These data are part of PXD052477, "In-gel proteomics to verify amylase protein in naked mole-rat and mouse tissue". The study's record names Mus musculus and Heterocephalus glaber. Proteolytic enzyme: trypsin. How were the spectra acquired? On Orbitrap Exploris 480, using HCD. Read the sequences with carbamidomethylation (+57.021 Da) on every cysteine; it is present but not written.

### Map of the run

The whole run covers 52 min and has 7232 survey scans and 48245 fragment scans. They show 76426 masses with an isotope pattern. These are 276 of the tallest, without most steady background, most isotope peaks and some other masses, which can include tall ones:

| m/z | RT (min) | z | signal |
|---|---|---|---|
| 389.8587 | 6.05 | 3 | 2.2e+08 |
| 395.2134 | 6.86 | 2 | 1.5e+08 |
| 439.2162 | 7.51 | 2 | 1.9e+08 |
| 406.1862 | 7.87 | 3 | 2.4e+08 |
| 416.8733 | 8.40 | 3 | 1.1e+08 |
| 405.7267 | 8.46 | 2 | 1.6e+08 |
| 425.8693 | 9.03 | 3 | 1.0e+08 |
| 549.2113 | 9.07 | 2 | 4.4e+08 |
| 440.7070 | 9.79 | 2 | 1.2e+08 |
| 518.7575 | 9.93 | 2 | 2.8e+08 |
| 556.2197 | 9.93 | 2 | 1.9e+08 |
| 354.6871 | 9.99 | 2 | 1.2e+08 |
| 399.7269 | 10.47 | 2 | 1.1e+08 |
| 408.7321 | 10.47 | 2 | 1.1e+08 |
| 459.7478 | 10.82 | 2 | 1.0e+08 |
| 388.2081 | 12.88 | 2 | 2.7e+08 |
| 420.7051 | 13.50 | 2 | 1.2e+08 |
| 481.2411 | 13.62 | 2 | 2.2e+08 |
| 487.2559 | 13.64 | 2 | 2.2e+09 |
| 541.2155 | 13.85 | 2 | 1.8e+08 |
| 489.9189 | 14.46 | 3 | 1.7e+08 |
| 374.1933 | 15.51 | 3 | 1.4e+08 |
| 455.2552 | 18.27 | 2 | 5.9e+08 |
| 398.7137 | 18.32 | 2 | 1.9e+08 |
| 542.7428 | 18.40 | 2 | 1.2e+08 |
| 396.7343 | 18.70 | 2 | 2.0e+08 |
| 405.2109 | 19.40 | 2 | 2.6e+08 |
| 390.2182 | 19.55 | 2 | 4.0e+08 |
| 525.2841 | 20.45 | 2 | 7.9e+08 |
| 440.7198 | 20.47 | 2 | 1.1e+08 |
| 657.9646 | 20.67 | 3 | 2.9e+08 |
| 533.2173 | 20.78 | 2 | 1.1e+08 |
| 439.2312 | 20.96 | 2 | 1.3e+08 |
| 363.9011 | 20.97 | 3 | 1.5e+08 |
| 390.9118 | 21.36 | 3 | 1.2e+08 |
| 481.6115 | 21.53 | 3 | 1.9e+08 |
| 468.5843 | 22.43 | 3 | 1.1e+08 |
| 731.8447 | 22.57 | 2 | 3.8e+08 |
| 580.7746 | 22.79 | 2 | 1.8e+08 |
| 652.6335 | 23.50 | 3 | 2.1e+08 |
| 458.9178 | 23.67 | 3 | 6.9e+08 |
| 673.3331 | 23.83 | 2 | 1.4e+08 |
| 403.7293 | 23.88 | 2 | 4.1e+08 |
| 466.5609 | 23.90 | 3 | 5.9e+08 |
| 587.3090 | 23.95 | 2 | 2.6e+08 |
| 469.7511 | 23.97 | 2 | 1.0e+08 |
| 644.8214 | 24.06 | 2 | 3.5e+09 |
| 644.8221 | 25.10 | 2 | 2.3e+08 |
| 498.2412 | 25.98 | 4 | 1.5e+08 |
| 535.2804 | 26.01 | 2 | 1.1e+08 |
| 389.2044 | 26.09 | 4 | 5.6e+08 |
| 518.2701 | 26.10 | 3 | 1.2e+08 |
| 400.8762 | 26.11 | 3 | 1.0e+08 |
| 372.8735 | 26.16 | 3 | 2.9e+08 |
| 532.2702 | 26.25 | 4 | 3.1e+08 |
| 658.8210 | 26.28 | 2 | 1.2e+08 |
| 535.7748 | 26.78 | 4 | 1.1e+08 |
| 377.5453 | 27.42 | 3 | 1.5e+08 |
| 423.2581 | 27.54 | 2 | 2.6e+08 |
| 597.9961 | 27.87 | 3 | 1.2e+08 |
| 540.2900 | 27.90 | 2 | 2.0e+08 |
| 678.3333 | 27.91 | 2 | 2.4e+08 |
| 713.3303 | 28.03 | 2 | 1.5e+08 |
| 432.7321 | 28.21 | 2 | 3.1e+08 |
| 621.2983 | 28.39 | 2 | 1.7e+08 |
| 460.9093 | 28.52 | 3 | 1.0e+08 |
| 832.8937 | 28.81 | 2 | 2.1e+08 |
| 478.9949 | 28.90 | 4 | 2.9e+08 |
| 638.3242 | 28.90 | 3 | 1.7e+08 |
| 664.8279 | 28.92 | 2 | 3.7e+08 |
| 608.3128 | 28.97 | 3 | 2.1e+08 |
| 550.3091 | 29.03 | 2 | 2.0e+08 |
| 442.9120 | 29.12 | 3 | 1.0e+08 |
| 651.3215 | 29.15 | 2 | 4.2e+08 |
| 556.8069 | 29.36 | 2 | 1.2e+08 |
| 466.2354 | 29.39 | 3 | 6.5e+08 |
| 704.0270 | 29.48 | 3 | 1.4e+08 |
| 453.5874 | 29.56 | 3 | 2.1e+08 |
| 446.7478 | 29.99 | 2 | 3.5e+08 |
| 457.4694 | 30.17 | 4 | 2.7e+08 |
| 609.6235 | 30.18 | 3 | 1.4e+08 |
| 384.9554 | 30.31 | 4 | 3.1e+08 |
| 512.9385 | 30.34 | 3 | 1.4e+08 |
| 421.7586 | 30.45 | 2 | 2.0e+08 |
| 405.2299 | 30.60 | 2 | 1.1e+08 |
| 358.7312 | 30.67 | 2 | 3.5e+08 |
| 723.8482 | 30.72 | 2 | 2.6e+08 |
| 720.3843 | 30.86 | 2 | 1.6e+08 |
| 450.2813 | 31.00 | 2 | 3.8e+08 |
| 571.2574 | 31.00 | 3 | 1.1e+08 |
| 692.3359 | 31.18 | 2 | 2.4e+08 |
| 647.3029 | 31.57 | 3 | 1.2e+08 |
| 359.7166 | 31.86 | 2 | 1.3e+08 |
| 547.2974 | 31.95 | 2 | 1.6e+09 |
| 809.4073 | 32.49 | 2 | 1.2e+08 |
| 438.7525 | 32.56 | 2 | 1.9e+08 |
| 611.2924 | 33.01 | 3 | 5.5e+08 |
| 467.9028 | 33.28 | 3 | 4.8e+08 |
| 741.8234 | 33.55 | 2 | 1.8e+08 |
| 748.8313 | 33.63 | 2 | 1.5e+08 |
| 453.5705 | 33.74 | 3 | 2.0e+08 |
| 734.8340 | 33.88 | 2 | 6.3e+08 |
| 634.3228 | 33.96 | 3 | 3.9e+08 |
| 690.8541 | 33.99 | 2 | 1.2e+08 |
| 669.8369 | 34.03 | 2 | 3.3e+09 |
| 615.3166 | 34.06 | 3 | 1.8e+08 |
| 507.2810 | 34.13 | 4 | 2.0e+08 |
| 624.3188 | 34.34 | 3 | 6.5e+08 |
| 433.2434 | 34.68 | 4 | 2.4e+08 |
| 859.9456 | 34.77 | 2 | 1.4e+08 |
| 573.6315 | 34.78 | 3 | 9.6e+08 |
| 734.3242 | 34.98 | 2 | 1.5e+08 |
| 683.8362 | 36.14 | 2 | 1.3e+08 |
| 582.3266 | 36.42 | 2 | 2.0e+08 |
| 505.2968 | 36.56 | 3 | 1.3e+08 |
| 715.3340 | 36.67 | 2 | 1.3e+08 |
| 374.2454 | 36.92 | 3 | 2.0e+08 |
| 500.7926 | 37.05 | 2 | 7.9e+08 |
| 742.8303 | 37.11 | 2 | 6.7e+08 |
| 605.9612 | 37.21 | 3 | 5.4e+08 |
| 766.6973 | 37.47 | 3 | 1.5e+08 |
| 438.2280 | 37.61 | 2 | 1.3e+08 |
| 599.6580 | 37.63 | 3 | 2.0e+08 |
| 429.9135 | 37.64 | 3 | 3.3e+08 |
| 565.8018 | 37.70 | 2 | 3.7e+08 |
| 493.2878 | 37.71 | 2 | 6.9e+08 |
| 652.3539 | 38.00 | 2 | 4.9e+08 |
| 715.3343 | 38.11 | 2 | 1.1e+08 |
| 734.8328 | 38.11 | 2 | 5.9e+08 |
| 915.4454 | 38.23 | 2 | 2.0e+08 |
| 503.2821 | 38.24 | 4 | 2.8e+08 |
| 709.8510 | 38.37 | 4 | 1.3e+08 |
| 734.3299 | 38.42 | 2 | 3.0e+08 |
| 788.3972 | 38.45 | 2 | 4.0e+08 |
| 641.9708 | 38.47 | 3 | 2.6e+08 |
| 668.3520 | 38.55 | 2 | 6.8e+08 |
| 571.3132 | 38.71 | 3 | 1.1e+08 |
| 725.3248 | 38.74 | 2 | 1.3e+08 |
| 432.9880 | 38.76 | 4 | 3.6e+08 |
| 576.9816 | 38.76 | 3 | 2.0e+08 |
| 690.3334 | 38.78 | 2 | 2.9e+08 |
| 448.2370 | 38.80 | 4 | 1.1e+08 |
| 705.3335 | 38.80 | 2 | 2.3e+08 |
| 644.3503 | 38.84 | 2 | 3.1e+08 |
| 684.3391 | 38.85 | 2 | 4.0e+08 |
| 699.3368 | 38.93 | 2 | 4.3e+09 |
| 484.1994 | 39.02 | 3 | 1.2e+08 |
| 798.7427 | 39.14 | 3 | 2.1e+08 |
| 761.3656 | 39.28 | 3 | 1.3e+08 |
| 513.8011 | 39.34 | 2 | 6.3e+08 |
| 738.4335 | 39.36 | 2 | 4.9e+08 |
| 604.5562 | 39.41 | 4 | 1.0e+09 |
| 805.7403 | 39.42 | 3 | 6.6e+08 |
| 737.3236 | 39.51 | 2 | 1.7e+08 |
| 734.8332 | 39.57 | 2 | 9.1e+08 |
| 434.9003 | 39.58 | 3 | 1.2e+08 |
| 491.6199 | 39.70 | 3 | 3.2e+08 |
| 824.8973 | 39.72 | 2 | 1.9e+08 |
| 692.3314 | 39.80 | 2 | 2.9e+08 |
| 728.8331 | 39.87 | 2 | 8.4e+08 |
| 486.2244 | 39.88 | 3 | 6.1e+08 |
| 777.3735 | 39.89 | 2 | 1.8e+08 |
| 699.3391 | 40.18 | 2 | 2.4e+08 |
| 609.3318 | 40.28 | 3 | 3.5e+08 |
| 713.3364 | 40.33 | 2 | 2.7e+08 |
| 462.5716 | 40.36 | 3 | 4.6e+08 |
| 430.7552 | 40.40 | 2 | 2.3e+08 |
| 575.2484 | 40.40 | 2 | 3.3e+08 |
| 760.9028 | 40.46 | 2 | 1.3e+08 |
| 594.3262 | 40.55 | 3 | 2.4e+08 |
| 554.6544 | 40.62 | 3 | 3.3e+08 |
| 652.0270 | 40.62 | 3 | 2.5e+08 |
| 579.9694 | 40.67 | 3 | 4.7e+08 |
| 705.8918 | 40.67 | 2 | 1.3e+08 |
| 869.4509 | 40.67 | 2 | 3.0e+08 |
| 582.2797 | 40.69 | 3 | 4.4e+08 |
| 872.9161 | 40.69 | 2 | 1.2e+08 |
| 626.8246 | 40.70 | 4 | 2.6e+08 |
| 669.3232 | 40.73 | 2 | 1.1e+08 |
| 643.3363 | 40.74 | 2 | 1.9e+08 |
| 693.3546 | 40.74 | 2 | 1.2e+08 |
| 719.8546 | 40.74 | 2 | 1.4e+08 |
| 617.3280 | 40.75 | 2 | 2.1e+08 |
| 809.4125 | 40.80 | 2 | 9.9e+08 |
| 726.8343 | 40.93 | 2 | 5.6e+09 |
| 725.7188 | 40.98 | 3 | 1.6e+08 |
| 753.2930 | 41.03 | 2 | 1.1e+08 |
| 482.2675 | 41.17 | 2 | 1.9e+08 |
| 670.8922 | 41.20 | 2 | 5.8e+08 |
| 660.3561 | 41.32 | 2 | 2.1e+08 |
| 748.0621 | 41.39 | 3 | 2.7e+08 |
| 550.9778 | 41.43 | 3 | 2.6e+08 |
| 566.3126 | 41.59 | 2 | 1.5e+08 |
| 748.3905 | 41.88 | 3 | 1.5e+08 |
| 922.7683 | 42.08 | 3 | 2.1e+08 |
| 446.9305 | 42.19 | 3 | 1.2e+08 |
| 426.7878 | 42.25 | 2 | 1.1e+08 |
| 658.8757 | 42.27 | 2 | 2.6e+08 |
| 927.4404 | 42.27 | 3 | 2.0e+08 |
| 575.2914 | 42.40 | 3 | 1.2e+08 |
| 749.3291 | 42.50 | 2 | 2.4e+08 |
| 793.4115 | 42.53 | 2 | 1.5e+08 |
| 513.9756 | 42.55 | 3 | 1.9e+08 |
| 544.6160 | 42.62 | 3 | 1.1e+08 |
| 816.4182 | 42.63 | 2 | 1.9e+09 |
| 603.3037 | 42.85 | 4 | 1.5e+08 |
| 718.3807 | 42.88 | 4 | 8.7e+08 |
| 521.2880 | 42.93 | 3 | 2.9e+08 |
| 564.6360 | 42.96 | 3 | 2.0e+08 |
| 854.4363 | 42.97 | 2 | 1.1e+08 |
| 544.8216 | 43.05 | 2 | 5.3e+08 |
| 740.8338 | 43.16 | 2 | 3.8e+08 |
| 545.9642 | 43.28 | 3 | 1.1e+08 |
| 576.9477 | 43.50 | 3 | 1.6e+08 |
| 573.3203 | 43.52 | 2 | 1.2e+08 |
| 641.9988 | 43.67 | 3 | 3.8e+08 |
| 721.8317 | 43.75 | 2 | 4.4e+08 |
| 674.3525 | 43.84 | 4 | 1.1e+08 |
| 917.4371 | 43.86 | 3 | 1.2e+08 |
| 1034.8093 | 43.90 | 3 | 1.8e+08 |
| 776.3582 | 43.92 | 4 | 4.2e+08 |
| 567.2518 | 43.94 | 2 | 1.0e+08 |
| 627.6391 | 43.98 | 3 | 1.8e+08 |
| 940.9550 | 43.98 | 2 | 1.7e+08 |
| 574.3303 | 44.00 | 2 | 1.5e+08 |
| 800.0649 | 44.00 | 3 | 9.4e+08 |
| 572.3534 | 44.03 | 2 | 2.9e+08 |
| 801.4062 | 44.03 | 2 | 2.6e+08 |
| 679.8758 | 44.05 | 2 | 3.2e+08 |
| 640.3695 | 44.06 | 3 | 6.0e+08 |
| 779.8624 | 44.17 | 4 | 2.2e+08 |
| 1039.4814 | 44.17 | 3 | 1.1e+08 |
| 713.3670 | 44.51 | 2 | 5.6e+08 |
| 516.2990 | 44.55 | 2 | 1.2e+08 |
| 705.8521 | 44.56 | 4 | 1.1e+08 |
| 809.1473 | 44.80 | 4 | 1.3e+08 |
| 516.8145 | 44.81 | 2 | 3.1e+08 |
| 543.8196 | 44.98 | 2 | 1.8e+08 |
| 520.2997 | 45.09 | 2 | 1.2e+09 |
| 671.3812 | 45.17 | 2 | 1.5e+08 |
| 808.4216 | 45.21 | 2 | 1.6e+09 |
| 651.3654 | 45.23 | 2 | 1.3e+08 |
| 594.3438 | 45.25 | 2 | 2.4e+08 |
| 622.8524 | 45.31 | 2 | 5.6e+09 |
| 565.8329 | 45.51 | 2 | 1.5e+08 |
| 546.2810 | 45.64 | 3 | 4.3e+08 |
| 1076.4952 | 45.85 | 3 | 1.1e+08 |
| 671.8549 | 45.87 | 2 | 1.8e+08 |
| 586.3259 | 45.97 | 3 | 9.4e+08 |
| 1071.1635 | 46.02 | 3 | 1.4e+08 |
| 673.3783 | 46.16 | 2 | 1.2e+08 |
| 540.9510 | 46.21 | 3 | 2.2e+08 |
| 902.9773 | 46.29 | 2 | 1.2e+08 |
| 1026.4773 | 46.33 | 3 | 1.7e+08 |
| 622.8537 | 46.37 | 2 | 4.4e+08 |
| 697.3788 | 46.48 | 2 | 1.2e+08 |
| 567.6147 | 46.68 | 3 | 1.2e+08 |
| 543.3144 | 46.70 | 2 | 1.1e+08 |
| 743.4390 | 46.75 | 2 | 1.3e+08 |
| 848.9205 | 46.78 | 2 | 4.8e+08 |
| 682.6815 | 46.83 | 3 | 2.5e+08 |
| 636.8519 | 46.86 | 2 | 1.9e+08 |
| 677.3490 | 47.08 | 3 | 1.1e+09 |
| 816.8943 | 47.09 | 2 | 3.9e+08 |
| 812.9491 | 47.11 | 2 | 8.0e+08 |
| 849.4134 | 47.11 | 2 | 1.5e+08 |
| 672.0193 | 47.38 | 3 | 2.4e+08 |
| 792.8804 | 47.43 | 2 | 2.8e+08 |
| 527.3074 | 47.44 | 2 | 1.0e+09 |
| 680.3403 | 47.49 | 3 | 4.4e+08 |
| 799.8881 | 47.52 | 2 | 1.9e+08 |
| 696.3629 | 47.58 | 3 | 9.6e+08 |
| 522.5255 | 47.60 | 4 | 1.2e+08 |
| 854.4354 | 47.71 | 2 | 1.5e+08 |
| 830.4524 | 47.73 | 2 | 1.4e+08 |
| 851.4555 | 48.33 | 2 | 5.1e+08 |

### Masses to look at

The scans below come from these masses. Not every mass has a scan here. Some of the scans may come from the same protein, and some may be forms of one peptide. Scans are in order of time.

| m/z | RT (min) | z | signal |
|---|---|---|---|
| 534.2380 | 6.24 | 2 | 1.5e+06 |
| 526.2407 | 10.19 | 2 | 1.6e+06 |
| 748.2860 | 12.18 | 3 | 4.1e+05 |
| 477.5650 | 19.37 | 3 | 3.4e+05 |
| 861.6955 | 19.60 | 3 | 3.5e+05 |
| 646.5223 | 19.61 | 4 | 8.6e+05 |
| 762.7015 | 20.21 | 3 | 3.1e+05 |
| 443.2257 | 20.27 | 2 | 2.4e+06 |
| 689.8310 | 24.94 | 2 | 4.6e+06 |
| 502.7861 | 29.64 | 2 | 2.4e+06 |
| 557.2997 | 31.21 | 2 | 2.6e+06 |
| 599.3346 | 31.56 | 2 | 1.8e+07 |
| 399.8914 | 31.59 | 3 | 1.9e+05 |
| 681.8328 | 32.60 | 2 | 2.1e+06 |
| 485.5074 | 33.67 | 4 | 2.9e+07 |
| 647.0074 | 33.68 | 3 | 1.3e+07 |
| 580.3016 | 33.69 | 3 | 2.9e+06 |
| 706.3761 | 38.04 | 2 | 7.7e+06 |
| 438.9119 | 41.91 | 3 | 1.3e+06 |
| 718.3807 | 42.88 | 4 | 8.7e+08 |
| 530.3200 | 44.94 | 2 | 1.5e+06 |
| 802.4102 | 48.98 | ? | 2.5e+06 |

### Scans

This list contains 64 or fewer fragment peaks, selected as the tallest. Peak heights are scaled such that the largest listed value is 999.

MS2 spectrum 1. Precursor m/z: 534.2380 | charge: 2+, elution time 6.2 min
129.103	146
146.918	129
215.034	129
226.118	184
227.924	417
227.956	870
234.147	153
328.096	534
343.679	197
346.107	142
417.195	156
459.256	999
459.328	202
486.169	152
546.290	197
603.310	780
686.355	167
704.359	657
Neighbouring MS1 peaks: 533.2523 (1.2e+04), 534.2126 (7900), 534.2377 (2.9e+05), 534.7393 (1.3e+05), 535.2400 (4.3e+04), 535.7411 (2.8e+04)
Possible sequences: {"ESM[Oxidation]TGSPQSK": "near certain"}
Protein: Dematin (Dmtn, A0AAX6PCB6, Heterocephalus glaber)
Ion assignments:
234.147: y2 +SK
459.256: y4 +PQ
546.290: y5 +S
603.310: y6 +G
704.359: y7 +T
129.103: y1-H2O
686.355: y7-H2O
343.679: y7-H2O^2
417.195: y8-H2O^2
346.107: b3-H2O
226.118: internal PQ

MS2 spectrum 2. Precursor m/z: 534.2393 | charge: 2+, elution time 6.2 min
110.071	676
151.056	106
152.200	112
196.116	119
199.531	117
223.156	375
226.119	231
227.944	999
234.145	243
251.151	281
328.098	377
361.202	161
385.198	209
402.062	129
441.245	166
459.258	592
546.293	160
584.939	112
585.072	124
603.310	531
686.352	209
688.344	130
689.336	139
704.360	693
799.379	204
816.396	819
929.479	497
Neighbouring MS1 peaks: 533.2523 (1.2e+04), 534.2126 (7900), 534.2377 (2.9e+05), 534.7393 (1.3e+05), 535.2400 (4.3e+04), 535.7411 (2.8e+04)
The same precursor as scan 1 and at about the same time. Recurring here: that scan's y2, y4, y5, y6 and y7.
Possible sequences: {"ESM[Oxidation]TGSPQSK": "near certain"}
Protein: Dematin (Dmtn, A0AAX6PCB6, Heterocephalus glaber)
Ion assignments:
234.145: y2 +SK
459.258: y4 +PQ
546.293: y5 +S
603.310: y6 +G
704.360: y7 +T
441.245: y4-H2O
686.352: y7-H2O

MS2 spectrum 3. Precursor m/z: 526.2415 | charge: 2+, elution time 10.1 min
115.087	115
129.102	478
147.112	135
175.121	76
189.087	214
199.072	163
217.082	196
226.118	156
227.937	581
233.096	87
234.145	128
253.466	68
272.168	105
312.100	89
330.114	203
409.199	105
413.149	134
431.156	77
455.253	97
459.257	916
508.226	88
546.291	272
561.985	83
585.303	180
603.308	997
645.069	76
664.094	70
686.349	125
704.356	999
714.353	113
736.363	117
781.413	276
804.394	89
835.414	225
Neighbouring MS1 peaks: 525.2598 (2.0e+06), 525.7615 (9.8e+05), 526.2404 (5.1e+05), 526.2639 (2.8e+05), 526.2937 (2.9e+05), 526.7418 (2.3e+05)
Against scan 1, this peptide measures about 15.99 Da lighter. Shared peaks include scan 1's y2, y4, y5, y6 and y7.
Possible sequences: {"ESMTGSPQSK": "near certain"}
Protein: Dematin (Dmtn, A0AAX6PCB6, Heterocephalus glaber)
Ion assignments:
147.112: y1 +K
234.145: y2 +S
459.257: y4 +PQ
546.291: y5 +S
603.308: y6 +G
704.356: y7 +T
217.082: b2 +ES
129.102: y1-H2O
585.303: y6-H2O
686.349: y7-H2O
409.199: y8-H2O^2
199.072: b2-H2O
330.114: b3-H2O
431.156: b4-H2O
189.087: a2
226.118: internal PQ
233.096: internal MT

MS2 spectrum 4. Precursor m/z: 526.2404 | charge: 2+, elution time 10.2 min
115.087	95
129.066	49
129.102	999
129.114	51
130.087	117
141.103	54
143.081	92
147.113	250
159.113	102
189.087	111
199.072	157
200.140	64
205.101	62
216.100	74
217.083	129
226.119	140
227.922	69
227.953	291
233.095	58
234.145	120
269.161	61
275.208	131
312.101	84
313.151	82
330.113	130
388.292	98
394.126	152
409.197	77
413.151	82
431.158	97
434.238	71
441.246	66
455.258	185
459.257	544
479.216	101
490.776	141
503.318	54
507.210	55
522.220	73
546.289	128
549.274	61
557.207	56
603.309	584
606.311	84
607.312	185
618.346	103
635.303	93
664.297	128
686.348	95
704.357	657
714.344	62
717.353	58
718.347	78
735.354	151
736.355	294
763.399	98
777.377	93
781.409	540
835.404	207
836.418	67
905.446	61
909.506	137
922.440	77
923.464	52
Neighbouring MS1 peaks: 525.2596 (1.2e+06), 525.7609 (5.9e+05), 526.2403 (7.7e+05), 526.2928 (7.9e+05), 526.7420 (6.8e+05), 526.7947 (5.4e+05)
Same precursor as scan 3 and at about the same time. Shared peaks include scan 3's b2, y1, y2, y4, y5, y6 and y7.
Possible sequences: {"ESMTGSPQSK": "near certain"}
Protein: Dematin (Dmtn, A0AAX6PCB6, Heterocephalus glaber)
Ion assignments:
147.113: y1 +K
234.145: y2 +S
459.257: y4 +PQ
546.289: y5 +S
603.309: y6 +G
704.357: y7 +T
835.404: y8 +M
922.440: y9 +S
217.083: b2 +ES
129.102: y1-H2O
130.087: y1-NH3
441.246: y4-H2O
686.348: y7-H2O
409.197: y8-H2O^2
199.072: b2-H2O
330.113: b3-H2O
431.158: b4-H2O
189.087: a2
313.151: internal SPQ

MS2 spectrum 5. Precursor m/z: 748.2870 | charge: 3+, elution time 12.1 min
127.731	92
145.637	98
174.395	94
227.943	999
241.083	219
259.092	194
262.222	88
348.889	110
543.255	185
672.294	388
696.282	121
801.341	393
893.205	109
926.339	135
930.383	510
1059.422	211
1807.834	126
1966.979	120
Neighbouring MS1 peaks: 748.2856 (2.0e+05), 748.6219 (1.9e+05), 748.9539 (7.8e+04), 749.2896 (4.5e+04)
Possible sequences: {"RGAEEEEEEEEDDSGEEM[Oxidation]K": "very likely"}
Protein: Dematin (Dmtn, A0AAX6PCB6, Heterocephalus glaber)
Ion assignments:
696.282: y6
926.339: y8 +DD
543.255: b5
672.294: b6 +E
801.341: b7 +E
930.383: b8 +E
1059.422: b9 +E
241.083: internal EE-H2O
259.092: internal EE

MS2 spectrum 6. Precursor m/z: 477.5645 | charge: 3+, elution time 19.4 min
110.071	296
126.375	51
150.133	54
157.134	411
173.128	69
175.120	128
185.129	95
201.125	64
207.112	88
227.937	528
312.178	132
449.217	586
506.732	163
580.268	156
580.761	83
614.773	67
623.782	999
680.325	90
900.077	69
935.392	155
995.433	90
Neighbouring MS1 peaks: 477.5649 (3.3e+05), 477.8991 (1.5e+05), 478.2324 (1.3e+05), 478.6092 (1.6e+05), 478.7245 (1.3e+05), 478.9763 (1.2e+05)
Possible sequences: {"ALSFDNRGEEHR": "near certain"}
Protein: Protein kinase C epsilon type (Prkce, A0AAX6NXZ7, Heterocephalus glaber)
Ion assignments:
175.120: y1 +R
312.178: y2 +H
449.217: y7^2
506.732: y8^2 +D
580.268: y9^2 +F
623.782: y10^2 +S
680.325: y11^2 +L
185.129: b2 +AL
995.433: y8-NH3
614.773: y10-H2O^2
157.134: a2
173.128: internal LS-CO
201.125: internal LS
110.071: imm. H

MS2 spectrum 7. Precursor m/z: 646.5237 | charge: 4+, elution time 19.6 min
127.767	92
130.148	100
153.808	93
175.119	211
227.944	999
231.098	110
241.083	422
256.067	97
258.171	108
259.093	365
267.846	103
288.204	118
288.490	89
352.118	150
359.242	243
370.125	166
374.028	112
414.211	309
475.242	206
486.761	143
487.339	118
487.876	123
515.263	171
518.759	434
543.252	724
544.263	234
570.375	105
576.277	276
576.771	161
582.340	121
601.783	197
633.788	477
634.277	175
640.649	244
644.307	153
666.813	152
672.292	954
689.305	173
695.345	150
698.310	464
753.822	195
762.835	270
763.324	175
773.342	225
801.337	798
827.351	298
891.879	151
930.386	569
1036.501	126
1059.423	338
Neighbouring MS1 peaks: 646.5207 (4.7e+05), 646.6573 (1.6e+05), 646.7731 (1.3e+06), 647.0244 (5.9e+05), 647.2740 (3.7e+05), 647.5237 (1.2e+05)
Compared with scan 5, this peptide measures about 340.23 Da heavier. Shared peaks include scan 5's b5, b6, b7, b8 and b9. Moved by the same mass: scan 5's y6 to 1036.501 (y9 here).
Possible sequences: {"RGAEEEEEEEEDDSGEEM[Oxidation]KALR": "near certain"}
Protein: Dematin (Dmtn, A0AAX6PCB6, Heterocephalus glaber)
Ion assignments:
175.119: y1 +R
288.204: y2 +L
359.242: y3 +A
487.339: y4 +K
475.242: y8^2
1036.501: y9 +S
518.759: y9^2
576.277: y10^2 +D
633.788: y11^2 +D
698.310: y12^2 +E
762.835: y13^2 +E
827.351: y14^2 +E
891.879: y15^2 +E
414.211: b4
543.252: b5 +E
672.292: b6 +E
801.337: b7 +E
930.386: b8 +E
1059.423: b9 +E
570.375: y5-CH4SO
486.761: y9-CH4SO^2
601.783: y11-CH4SO^2
689.305: y12-H2O^2
753.822: y13-H2O^2
773.342: a7
231.098: internal EE-CO
241.083: internal EE-H2O
259.093: internal EE

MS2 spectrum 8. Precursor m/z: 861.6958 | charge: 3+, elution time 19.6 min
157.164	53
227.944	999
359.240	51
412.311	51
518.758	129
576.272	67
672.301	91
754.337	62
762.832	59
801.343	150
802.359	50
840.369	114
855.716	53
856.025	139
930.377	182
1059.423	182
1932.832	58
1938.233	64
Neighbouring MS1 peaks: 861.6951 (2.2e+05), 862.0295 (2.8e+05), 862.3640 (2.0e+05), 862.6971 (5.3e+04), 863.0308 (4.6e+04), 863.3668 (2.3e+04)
The same neutral mass as scan 7, in a different charge state and at about the same time. Recurring here: that scan's b6, b7, b8, b9, y3, y9^2, y10^2 and y13^2.
Possible sequences: {"RGAEEEEEEEEDDSGEEM[Oxidation]KALR": "very likely"}
Protein: Dematin (Dmtn, A0AAX6PCB6, Heterocephalus glaber)
Ion assignments:
359.240: y3 +ALR
518.758: y9^2
576.272: y10^2 +D
762.832: y13^2 +EED
672.301: b6
801.343: b7 +E
930.377: b8 +E
1059.423: b9 +E
856.025: prec-NH3^3

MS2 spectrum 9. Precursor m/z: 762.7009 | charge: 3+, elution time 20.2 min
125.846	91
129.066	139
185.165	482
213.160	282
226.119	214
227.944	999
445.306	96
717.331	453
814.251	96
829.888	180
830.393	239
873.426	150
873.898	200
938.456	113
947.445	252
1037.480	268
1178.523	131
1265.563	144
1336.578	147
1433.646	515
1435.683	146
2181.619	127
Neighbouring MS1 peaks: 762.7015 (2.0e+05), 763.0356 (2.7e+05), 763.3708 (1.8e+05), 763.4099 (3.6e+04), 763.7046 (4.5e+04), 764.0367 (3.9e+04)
Possible sequences: {"LVAGAESPQPASGSSPSEEDRSK": "very likely"}
Protein: Protein kinase C epsilon type (Prkce, A0AAX6NXZ7, Heterocephalus glaber)
Ion assignments:
947.445: y8
1178.523: y11 +GSS
1265.563: y12 +S
1433.646: y14 +PA
717.331: y14^2
829.888: y16^2 +PQ
1037.480: y21^2
213.160: b2 +LV
185.165: a2
129.066: internal AG
226.119: internal PQ
830.393: y16^2 iso1

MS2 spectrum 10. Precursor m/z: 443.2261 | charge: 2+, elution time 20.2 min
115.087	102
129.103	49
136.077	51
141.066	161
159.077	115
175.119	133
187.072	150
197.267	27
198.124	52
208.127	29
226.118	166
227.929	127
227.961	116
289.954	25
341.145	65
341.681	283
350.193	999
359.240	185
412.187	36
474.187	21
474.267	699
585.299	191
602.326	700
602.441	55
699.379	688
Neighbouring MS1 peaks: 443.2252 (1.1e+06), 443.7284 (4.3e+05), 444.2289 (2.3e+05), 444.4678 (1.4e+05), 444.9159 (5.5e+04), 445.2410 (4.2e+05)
Possible sequences: {"ADPQDALR": "near certain"}
Protein: Geranylgeranyl transferase type-2 subunit alpha (Rabggta, A0AAX6QHM1, Heterocephalus glaber)
Ion assignments:
175.119: y1 +R
359.240: y3 +AL
474.267: y4 +D
602.326: y5 +Q
699.379: y6 +P
350.193: y6^2
187.072: b2 +AD
412.187: b4 +PQ
585.299: y5-NH3
341.681: y6-NH3^2
159.077: a2
198.124: internal PQ-CO
226.118: internal PQ
341.145: internal DPQ

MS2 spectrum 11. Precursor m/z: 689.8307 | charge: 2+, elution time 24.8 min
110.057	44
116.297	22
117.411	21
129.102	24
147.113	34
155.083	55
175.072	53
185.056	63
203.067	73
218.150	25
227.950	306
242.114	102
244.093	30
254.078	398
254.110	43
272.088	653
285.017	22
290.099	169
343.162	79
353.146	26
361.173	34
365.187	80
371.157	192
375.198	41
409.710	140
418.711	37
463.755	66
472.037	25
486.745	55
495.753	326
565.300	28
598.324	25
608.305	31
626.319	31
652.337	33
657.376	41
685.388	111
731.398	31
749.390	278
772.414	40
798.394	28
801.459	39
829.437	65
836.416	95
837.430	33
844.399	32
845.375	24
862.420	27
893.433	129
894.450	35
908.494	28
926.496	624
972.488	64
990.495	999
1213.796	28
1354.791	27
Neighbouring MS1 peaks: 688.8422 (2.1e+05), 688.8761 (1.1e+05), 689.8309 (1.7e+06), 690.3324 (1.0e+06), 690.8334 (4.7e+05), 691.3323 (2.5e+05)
Possible sequences: {"DSSVPGSPSSIM[Oxidation]AK": "near certain"}
Protein: Dematin (Dmtn, A0AAX6PCB6, Heterocephalus glaber)
Ion assignments:
147.113: y1 +K
218.150: y2 +A
365.187: y3 +M[Oxidation]
565.300: y5 +SI
652.337: y6 +S
749.390: y7 +P
375.198: y7^2
836.416: y8 +S
418.711: y8^2
893.433: y9 +G
990.495: y10 +P
495.753: y10^2
203.067: b2 +DS
290.099: b3 +S
129.102: y1-H2O
685.388: y7-CH4SO
409.710: y8-H2O^2
926.496: y10-CH4SO
972.488: y10-H2O
463.755: y10-CH4SO^2
486.745: y10-H2O^2
185.056: b2-H2O
272.088: b3-H2O
371.157: b4-H2O
175.072: a2
155.083: internal PG
242.114: internal PGS

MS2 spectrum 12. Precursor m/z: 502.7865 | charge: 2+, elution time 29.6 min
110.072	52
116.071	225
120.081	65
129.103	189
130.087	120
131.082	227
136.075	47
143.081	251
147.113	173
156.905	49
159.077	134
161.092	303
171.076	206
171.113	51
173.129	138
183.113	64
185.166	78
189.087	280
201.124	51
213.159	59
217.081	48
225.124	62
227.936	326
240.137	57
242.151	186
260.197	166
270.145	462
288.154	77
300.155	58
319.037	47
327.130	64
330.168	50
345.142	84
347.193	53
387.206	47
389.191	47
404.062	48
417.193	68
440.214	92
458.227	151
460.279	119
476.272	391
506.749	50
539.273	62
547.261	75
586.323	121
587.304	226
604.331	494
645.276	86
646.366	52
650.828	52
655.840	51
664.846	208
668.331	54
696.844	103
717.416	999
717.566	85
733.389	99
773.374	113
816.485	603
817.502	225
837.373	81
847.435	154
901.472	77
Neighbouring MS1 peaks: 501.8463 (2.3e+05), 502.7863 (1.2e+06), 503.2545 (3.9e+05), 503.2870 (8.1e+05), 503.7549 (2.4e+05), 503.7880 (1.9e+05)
Possible sequences: {"STVLQSELK": "near certain"}
Protein: Geranylgeranyl transferase type-2 subunit alpha (Rabggta, A0AAX6QHM1, Heterocephalus glaber)
Ion assignments:
147.113: y1 +K
260.197: y2 +L
476.272: y4 +SE
604.331: y5 +Q
717.416: y6 +L
816.485: y7 +V
189.087: b2 +ST
288.154: b3 +V
129.103: y1-H2O
130.087: y1-NH3
586.323: y5-H2O
587.304: y5-NH3
171.076: b2-H2O
270.145: b3-H2O
161.092: a2
173.129: internal TV-CO
183.113: internal TV-H2O
185.166: internal VL-CO
201.124: internal TV
213.159: internal VL
217.081: internal SE
242.151: internal LQ
327.130: internal QSE-H2O
330.168: internal SEL
345.142: internal QSE
458.227: internal LQSE
Likely co-fragmented peptide: SANSWLAEK (2+), giving b2 159.077, y3 347.193, y4 460.279, y6 733.389, y7 847.435

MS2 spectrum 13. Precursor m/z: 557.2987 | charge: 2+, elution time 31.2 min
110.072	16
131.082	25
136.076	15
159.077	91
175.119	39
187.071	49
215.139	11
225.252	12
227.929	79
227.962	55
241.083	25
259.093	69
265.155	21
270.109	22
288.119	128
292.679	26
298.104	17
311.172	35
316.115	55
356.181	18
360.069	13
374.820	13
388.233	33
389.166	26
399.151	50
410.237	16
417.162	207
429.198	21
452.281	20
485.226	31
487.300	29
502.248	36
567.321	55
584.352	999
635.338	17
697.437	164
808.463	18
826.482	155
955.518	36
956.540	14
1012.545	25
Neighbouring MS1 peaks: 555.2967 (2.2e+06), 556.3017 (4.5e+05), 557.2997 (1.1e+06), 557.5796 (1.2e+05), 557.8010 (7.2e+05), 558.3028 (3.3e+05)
Possible sequences: {"ASEELPALGAR": "likely"}
Ion assignments:
175.119: y1 +R
487.300: y5
584.352: y6 +P
292.679: y6^2
697.437: y7 +L
826.482: y8 +E
955.518: y9 +E
159.077: b2 +AS
288.119: b3 +E
417.162: b4 +E
567.321: y6-NH3
808.463: y8-H2O
270.109: b3-H2O
399.151: b4-H2O
131.082: a2
389.166: a4
241.083: internal EE-H2O
259.093: internal EE
410.237: internal PALGA

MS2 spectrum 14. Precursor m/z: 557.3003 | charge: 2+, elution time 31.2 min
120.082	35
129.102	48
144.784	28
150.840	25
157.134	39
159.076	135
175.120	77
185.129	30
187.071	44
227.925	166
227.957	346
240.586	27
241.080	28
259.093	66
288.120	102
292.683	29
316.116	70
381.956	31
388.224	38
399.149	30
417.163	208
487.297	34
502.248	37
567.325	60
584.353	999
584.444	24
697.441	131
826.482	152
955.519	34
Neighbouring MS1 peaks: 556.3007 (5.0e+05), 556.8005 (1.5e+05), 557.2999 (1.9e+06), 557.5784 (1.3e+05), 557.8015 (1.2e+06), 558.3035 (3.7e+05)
Possible sequences: {"ASEELPALGAR": "likely", "ASELEPALGAR": "long shot"}
The order of two neighbouring residues is in doubt.
Ion assignments (first sequence):
175.120: y1 +R
487.297: y5
584.353: y6 +P
292.683: y6^2
697.441: y7 +L
826.482: y8 +E
955.519: y9 +E
159.076: b2 +AS
288.120: b3 +E
417.163: b4 +E
567.325: y6-NH3
399.149: b4-H2O
157.134: internal AL-CO
185.129: internal AL
259.093: internal EE

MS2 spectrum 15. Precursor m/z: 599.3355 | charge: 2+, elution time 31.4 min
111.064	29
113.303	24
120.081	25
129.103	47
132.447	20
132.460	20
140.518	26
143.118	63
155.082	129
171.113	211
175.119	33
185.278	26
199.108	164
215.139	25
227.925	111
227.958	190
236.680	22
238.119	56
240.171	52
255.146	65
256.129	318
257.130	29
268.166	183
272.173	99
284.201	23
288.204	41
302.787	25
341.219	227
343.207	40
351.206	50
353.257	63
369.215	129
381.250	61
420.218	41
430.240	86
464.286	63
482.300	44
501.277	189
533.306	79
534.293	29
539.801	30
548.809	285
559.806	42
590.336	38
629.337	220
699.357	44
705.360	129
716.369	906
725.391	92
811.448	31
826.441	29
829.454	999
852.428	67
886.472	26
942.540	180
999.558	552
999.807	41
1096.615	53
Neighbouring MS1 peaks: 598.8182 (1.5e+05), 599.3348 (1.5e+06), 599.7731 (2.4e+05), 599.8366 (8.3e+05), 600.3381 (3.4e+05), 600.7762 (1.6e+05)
Possible sequences: {"TPGILSQASAPR": "near certain"}
Protein: Dematin (Dmtn, A0AAX6PCB6, Heterocephalus glaber)
Ion assignments:
175.119: y1 +R
272.173: y2 +P
343.207: y3 +A
430.240: y4 +S
501.277: y5 +A
629.337: y6 +Q
716.369: y7 +S
829.454: y8 +L
942.540: y9 +I
999.558: y10 +G
1096.615: y11 +P
548.809: y11^2
199.108: b2 +TP
256.129: b3 +G
369.215: b4 +I
482.300: b5 +L
255.146: y2-NH3
811.448: y8-H2O
539.801: y11-H2O^2
238.119: b3-H2O
351.206: b4-H2O
464.286: b5-H2O
171.113: a2
341.219: a4
590.336: prec-H2O^2
155.082: internal PG
268.166: internal PGI
381.250: internal PGIL

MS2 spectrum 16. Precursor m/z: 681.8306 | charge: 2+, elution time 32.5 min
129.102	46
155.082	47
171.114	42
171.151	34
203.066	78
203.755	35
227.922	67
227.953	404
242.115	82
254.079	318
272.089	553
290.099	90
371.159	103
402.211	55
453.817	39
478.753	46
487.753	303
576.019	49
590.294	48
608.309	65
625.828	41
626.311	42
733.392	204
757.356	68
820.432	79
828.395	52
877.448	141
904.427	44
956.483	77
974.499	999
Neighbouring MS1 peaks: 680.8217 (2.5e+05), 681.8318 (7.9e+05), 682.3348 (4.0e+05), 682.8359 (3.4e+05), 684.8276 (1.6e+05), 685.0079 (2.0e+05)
Compared with scan 11, the neutral mass is about 16.00 Da lighter. The peaks in common include scan 11's b2 and b3. Shifted by that mass, divided by the ion's charge: that scan's y7 to 733.392, y8 to 820.432, y9 to 877.448, y10 to 974.499, y10^2 to 487.753.
Possible sequences: {"DSSVPGSPSSIMAK": "very likely"}
Protein: Dematin (Dmtn, A0AAX6PCB6, Heterocephalus glaber)
Ion assignments:
733.392: y7
820.432: y8 +S
877.448: y9 +G
974.499: y10 +P
487.753: y10^2
203.066: b2 +DS
290.099: b3 +S
129.102: y1-H2O
956.483: y10-H2O
478.753: y10-H2O^2
272.089: b3-H2O
371.159: b4-H2O
155.082: internal PG
242.115: internal PGS

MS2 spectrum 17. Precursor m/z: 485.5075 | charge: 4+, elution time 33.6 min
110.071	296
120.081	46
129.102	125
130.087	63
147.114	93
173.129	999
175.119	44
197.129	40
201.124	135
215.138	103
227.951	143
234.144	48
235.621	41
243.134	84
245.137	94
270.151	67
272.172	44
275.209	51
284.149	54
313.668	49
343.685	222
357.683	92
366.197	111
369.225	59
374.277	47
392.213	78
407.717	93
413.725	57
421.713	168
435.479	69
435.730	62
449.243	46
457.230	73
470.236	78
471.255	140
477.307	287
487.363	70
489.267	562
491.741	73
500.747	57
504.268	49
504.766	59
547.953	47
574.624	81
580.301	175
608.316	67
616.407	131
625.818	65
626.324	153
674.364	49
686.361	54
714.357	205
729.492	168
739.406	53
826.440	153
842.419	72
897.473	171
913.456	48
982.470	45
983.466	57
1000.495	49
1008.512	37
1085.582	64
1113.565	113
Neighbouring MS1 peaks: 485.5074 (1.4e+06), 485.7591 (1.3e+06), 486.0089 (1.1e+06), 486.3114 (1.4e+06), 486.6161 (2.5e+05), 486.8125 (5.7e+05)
Possible sequences: {"SLPDRTPFQASLHPGTSK": "near certain"}
Protein: Dematin (Dmtn, A0AAX6PCB6, Heterocephalus glaber)
Ion assignments:
147.114: y1 +K
234.144: y2 +S
392.213: y4 +GT
489.267: y5 +P
245.137: y5^2
626.324: y6 +H
313.668: y6^2
739.406: y7 +L
826.440: y8 +S
413.725: y8^2
897.473: y9 +A
449.243: y9^2
547.953: y15^3
580.301: y16^3 +P
435.479: y16^4
201.124: b2 +SL
1113.565: b10
129.102: y1-H2O
130.087: y1-NH3
471.255: y5-H2O
608.316: y6-H2O
1008.512: y10-NH3
504.268: y10-H2O^2
504.766: y10-NH3^2
173.129: a2
470.236: internal PDRT
714.357: internal PDRTPF
110.071: imm. H
120.081: imm. F
435.730: y16^4 iso1

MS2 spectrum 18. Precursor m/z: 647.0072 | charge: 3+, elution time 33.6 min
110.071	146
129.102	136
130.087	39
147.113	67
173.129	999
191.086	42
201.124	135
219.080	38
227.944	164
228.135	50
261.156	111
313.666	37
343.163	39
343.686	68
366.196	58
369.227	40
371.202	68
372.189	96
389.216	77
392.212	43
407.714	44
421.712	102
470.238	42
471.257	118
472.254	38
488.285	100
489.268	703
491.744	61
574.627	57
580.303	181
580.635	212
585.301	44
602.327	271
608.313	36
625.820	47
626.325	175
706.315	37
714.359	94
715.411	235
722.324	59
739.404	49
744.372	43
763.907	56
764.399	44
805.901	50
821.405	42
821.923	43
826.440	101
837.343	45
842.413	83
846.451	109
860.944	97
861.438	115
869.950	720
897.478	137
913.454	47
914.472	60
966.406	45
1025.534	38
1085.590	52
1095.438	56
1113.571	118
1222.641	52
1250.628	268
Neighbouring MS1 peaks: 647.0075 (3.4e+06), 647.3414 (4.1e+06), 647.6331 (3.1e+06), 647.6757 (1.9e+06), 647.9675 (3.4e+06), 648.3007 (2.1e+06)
Same neutral mass as scan 17, at another charge and at about the same time. The peaks in common include that scan's y4, y5, y6, y6^2, y7, y8, y9 and y16^3.
Possible sequences: {"SLPDRTPFQASLHPGTSK": "near certain"}
Protein: Dematin (Dmtn, A0AAX6PCB6, Heterocephalus glaber)
Ion assignments:
147.113: y1 +K
392.212: y4 +GTS
489.268: y5 +P
626.325: y6 +H
313.666: y6^2
739.404: y7 +L
826.440: y8 +S
897.478: y9 +A
1025.534: y10 +Q
763.907: y14^2
869.950: y16^2 +PD
580.303: y16^3
201.124: b2 +SL
914.472: b8
1113.571: b10 +QA
129.102: y1-H2O
130.087: y1-NH3
471.257: y5-H2O
608.313: y6-H2O
860.944: y16-H2O^2
861.438: y16-NH3^2
173.129: a2
343.163: internal PGTS
470.238: internal PDRT
714.359: internal PDRTPF
110.071: imm. H
580.635: y16^3 iso1
Likely co-fragmented peptide: MSM[Oxidation]KEVDEQMLNVQNK (3+), giving b2 219.080, y2 261.156, y3 389.216, y4 488.285, y5 602.327, y6 715.411, b6 722.324, b7 837.343, y7 846.451

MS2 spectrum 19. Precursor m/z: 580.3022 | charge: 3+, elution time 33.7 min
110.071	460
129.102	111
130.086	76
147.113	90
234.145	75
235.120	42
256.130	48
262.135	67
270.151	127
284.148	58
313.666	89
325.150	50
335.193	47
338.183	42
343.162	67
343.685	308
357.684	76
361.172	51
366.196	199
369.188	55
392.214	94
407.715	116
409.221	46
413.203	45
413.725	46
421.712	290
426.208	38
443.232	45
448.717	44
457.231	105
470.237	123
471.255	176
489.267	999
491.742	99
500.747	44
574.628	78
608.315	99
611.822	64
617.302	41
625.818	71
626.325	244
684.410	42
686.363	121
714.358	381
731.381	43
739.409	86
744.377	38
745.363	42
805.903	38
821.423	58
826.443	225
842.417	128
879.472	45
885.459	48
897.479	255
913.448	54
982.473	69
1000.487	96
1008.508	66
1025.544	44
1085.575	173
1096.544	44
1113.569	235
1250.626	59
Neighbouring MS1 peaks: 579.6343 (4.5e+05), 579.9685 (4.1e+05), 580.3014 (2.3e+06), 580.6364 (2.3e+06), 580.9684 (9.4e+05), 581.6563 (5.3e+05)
Relative to scan 18, the neutral mass is about 200.12 Da lighter. The two peak together, so the shorter may have broken off the longer in the ion source. Shared peaks include that scan's y4, y5, y6, y6^2, y7, y8, y9 and y10. Moved by the same mass: scan 18's b8 to 714.358 (b6 here), b10 to 913.448 (b8 here).
Possible sequences: {"PDRTPFQASLHPGTSK": "near certain"}
Protein: Dematin (Dmtn, A0AAX6PCB6, Heterocephalus glaber)
Ion assignments:
147.113: y1 +K
234.145: y2 +S
335.193: y3 +T
392.214: y4 +G
489.267: y5 +P
626.325: y6 +H
313.666: y6^2
739.409: y7 +L
826.443: y8 +S
413.725: y8^2
897.479: y9 +A
1025.544: y10 +Q
821.423: y15^2
369.188: b3 +PDR
470.237: b4 +T
284.148: b5^2 +P
714.358: b6 +F
357.684: b6^2
842.417: b7 +Q
421.712: b7^2
913.448: b8 +A
457.231: b8^2
1000.487: b9 +S
500.747: b9^2
1113.569: b10 +L
1250.626: b11 +H
625.818: b11^2
129.102: y1-H2O
130.086: y1-NH3
471.255: y5-H2O
608.315: y6-H2O
879.472: y9-H2O
1008.508: y10-NH3
413.203: b7-NH3^2
448.717: b8-NH3^2
982.473: b9-H2O
491.742: b9-H2O^2
1096.544: b10-NH3
617.302: b11-NH3^2
744.377: b14-H2O^2
686.363: a6
885.459: a8
1085.575: a10
574.628: prec-NH3^3
235.120: internal HP
256.130: internal PGT
338.183: internal SLH
343.162: internal PGTS
409.221: internal ASLH
110.071: imm. H

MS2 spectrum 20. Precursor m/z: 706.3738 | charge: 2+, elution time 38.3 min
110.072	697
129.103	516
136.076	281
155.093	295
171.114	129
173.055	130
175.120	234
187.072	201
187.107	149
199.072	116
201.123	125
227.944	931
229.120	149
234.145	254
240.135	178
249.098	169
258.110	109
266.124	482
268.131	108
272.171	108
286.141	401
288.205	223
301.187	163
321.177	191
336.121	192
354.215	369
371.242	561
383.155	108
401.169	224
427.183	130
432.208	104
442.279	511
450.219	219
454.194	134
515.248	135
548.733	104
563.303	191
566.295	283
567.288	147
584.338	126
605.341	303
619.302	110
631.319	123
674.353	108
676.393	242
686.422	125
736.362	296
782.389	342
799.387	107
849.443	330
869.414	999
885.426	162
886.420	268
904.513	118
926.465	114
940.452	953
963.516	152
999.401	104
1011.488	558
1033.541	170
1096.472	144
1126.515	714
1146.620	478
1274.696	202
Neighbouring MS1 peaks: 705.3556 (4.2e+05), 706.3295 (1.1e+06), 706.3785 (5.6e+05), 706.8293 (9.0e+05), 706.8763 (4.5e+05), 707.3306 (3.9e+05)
Possible sequences: {"HQIEDLIIESSK": "near certain"}
Protein: Dematin (Dmtn, A0AAX6PCB6, Heterocephalus glaber)
Ion assignments:
234.145: y2 +SK
321.177: y3 +S
450.219: y4 +E
563.303: y5 +I
676.393: y6 +I
1033.541: y9 +EDL
1146.620: y10 +I
266.124: b2 +HQ
736.362: b6
849.443: b7 +I
129.103: y1-H2O
432.208: y4-H2O
249.098: b2-NH3
110.072: imm. H

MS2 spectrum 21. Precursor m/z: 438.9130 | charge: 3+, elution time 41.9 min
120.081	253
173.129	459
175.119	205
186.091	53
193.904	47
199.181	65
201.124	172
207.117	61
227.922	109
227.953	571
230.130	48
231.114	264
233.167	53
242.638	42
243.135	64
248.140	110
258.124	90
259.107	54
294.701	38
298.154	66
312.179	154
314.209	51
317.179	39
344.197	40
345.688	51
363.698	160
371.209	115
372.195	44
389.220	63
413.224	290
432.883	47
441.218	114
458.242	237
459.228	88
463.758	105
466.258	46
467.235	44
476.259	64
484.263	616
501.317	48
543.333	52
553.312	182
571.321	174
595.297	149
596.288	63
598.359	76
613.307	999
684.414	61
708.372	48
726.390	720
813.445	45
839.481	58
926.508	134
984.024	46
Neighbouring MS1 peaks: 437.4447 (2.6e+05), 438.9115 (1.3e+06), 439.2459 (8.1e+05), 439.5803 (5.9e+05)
Possible sequences: {"QFISILEATHR": "near certain"}
Protein: Phosphatidylserine lipase ABHD16A (Abhd16a, A0AAX6PA66, Heterocephalus glaber)
Ion assignments:
175.119: y1 +R
312.179: y2 +H
413.224: y3 +T
207.117: y3^2
484.263: y4 +A
242.638: y4^2
613.307: y5 +E
726.390: y6 +L
363.698: y6^2
839.481: y7 +I
926.508: y8 +S
463.758: y8^2
389.220: b3 +QFI
466.258: y4-H2O
467.235: y4-NH3
595.297: y5-H2O
596.288: y5-NH3
298.154: y5-H2O^2
258.124: b2-H2O
259.107: b2-NH3
371.209: b3-H2O
372.195: b3-NH3
458.242: b4-H2O
459.228: b4-NH3
571.321: b5-H2O
684.414: b6-H2O
813.445: b7-H2O
248.140: a2
173.129: internal IS-CO
201.124: internal IS
243.135: internal LE
314.209: internal ISI
120.081: imm. F

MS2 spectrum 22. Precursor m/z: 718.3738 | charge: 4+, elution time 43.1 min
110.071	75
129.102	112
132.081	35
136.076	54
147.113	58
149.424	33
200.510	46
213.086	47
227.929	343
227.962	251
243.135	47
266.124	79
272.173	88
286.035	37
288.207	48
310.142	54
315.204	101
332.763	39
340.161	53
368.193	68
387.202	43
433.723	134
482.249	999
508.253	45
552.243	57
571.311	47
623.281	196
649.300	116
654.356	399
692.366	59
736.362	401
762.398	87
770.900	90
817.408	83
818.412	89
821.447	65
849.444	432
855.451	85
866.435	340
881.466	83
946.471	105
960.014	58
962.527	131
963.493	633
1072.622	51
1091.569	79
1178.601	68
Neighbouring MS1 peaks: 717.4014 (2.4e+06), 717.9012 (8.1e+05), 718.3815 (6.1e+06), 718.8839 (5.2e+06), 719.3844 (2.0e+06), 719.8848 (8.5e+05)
Compared with scan 20, this peptide measures about 1458.73 Da heavier. Shared peaks include that scan's b2, b6 and b7.
Possible sequences: {"HQIEDLIIESSKFPAAQPPDPNQPAK": "near certain"}
Protein: Dematin (Dmtn, A0AAX6PCB6, Heterocephalus glaber)
Ion assignments:
147.113: y1 +K
315.204: y3 +PA
654.356: y6 +PNQ
866.435: y8 +PD
433.723: y8^2
963.493: y9 +P
482.249: y9^2
266.124: b2 +HQ
508.253: b4 +IE
623.281: b5 +D
736.362: b6 +L
849.444: b7 +I
962.527: b8 +I
1091.569: b9 +E
1178.601: b10 +S
770.900: b13^2 +SKF
129.102: y1-H2O
946.471: y9-NH3
762.398: b13-NH3^2
881.466: b16-H2O^2
821.447: a7
213.086: internal PD
243.135: internal IE
310.142: internal PPD
340.161: internal PNQ
368.193: internal PAAQ
387.202: internal FPAA
552.243: internal PDPNQ
110.071: imm. H

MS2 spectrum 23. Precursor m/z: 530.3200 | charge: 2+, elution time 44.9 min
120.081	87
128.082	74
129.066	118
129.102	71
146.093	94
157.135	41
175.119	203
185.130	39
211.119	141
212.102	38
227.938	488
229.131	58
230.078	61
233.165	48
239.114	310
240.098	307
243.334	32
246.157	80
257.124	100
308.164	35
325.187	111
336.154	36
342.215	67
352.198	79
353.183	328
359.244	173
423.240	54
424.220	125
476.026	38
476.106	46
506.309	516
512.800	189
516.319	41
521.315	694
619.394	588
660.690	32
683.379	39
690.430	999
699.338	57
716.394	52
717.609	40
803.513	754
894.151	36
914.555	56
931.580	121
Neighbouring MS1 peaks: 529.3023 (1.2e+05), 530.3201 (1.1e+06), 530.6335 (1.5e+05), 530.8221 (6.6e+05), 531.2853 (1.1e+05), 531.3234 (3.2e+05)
Possible sequences: {"QQLALFLAR": "near certain"}
Protein: Phosphatidylserine lipase ABHD16A (Abhd16a, A0AAX6PA66, Heterocephalus glaber)
Ion assignments:
175.119: y1 +R
246.157: y2 +A
359.244: y3 +L
506.309: y4 +F
619.394: y5 +L
690.430: y6 +A
803.513: y7 +L
931.580: y8 +Q
257.124: b2 +QQ
914.555: y8-NH3
239.114: b2-H2O
240.098: b2-NH3
352.198: b3-H2O
353.183: b3-NH3
423.240: b4-H2O
424.220: b4-NH3
229.131: a2
342.215: a3
521.315: prec-H2O^2
157.135: internal LA-CO
185.130: internal LA
120.081: imm. F

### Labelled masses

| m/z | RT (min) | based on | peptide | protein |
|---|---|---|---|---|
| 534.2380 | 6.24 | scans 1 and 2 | ESM[Oxidation]TGSPQSK | Dmtn |
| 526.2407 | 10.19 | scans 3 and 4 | ESMTGSPQSK | Dmtn |
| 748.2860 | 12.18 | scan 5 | RGAEEEEEEEEDDSGEEM[Oxidation]K | Dmtn |
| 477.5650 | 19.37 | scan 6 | ALSFDNRGEEHR | Prkce |
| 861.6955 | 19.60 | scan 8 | RGAEEEEEEEEDDSGEEM[Oxidation]KALR | Dmtn |
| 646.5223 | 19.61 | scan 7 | RGAEEEEEEEEDDSGEEM[Oxidation]KALR | Dmtn |
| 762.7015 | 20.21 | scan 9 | LVAGAESPQPASGSSPSEEDRSK | Prkce |
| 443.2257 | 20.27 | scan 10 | ADPQDALR | Rabggta |
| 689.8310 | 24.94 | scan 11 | DSSVPGSPSSIM[Oxidation]AK | Dmtn |
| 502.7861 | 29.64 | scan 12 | STVLQSELK | Rabggta |
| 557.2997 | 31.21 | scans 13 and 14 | ASEELPALGAR (uncertain) | - |
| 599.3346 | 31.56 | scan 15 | TPGILSQASAPR | Dmtn |
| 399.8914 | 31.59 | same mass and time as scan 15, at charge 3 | TPGILSQASAPR | Dmtn |
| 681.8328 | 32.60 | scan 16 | DSSVPGSPSSIMAK | Dmtn |
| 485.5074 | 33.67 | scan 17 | SLPDRTPFQASLHPGTSK | Dmtn |
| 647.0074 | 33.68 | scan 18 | SLPDRTPFQASLHPGTSK | Dmtn |
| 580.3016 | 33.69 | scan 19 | PDRTPFQASLHPGTSK | Dmtn |
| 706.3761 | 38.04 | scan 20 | HQIEDLIIESSK | Dmtn |
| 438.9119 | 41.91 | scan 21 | QFISILEATHR | Abhd16a |
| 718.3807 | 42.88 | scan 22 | HQIEDLIIESSKFPAAQPPDPNQPAK | Dmtn |
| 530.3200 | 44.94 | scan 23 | QQLALFLAR | Abhd16a |
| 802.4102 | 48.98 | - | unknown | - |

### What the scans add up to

- Scans 1, 2, 3, 4, 5, 7, 8, 11, 15, 16, 17, 18, 19, 20 and 22: 9 peptides of Dematin (Dmtn, A0AAX6PCB6, Heterocephalus glaber). These scans cover residues 20-33, 105-116, 151-186, 213-234 and 269-286 of its 405 residues.
- Scans 6 and 9: 2 peptides of Protein kinase C epsilon type (Prkce, A0AAX6NXZ7, Heterocephalus glaber). These scans cover residues 323-345 and 366-377 of its 736 residues.
- Scans 10 and 12: 2 peptides of Geranylgeranyl transferase type-2 subunit alpha (Rabggta, A0AAX6QHM1, Heterocephalus glaber). These scans cover residues 239-246 and 364-372 of its 570 residues.
- Scans 21 and 23: 2 peptides of Phosphatidylserine lipase ABHD16A (Abhd16a, A0AAX6PA66, Heterocephalus glaber). These scans cover residues 126-136 and 526-534 of its 559 residues.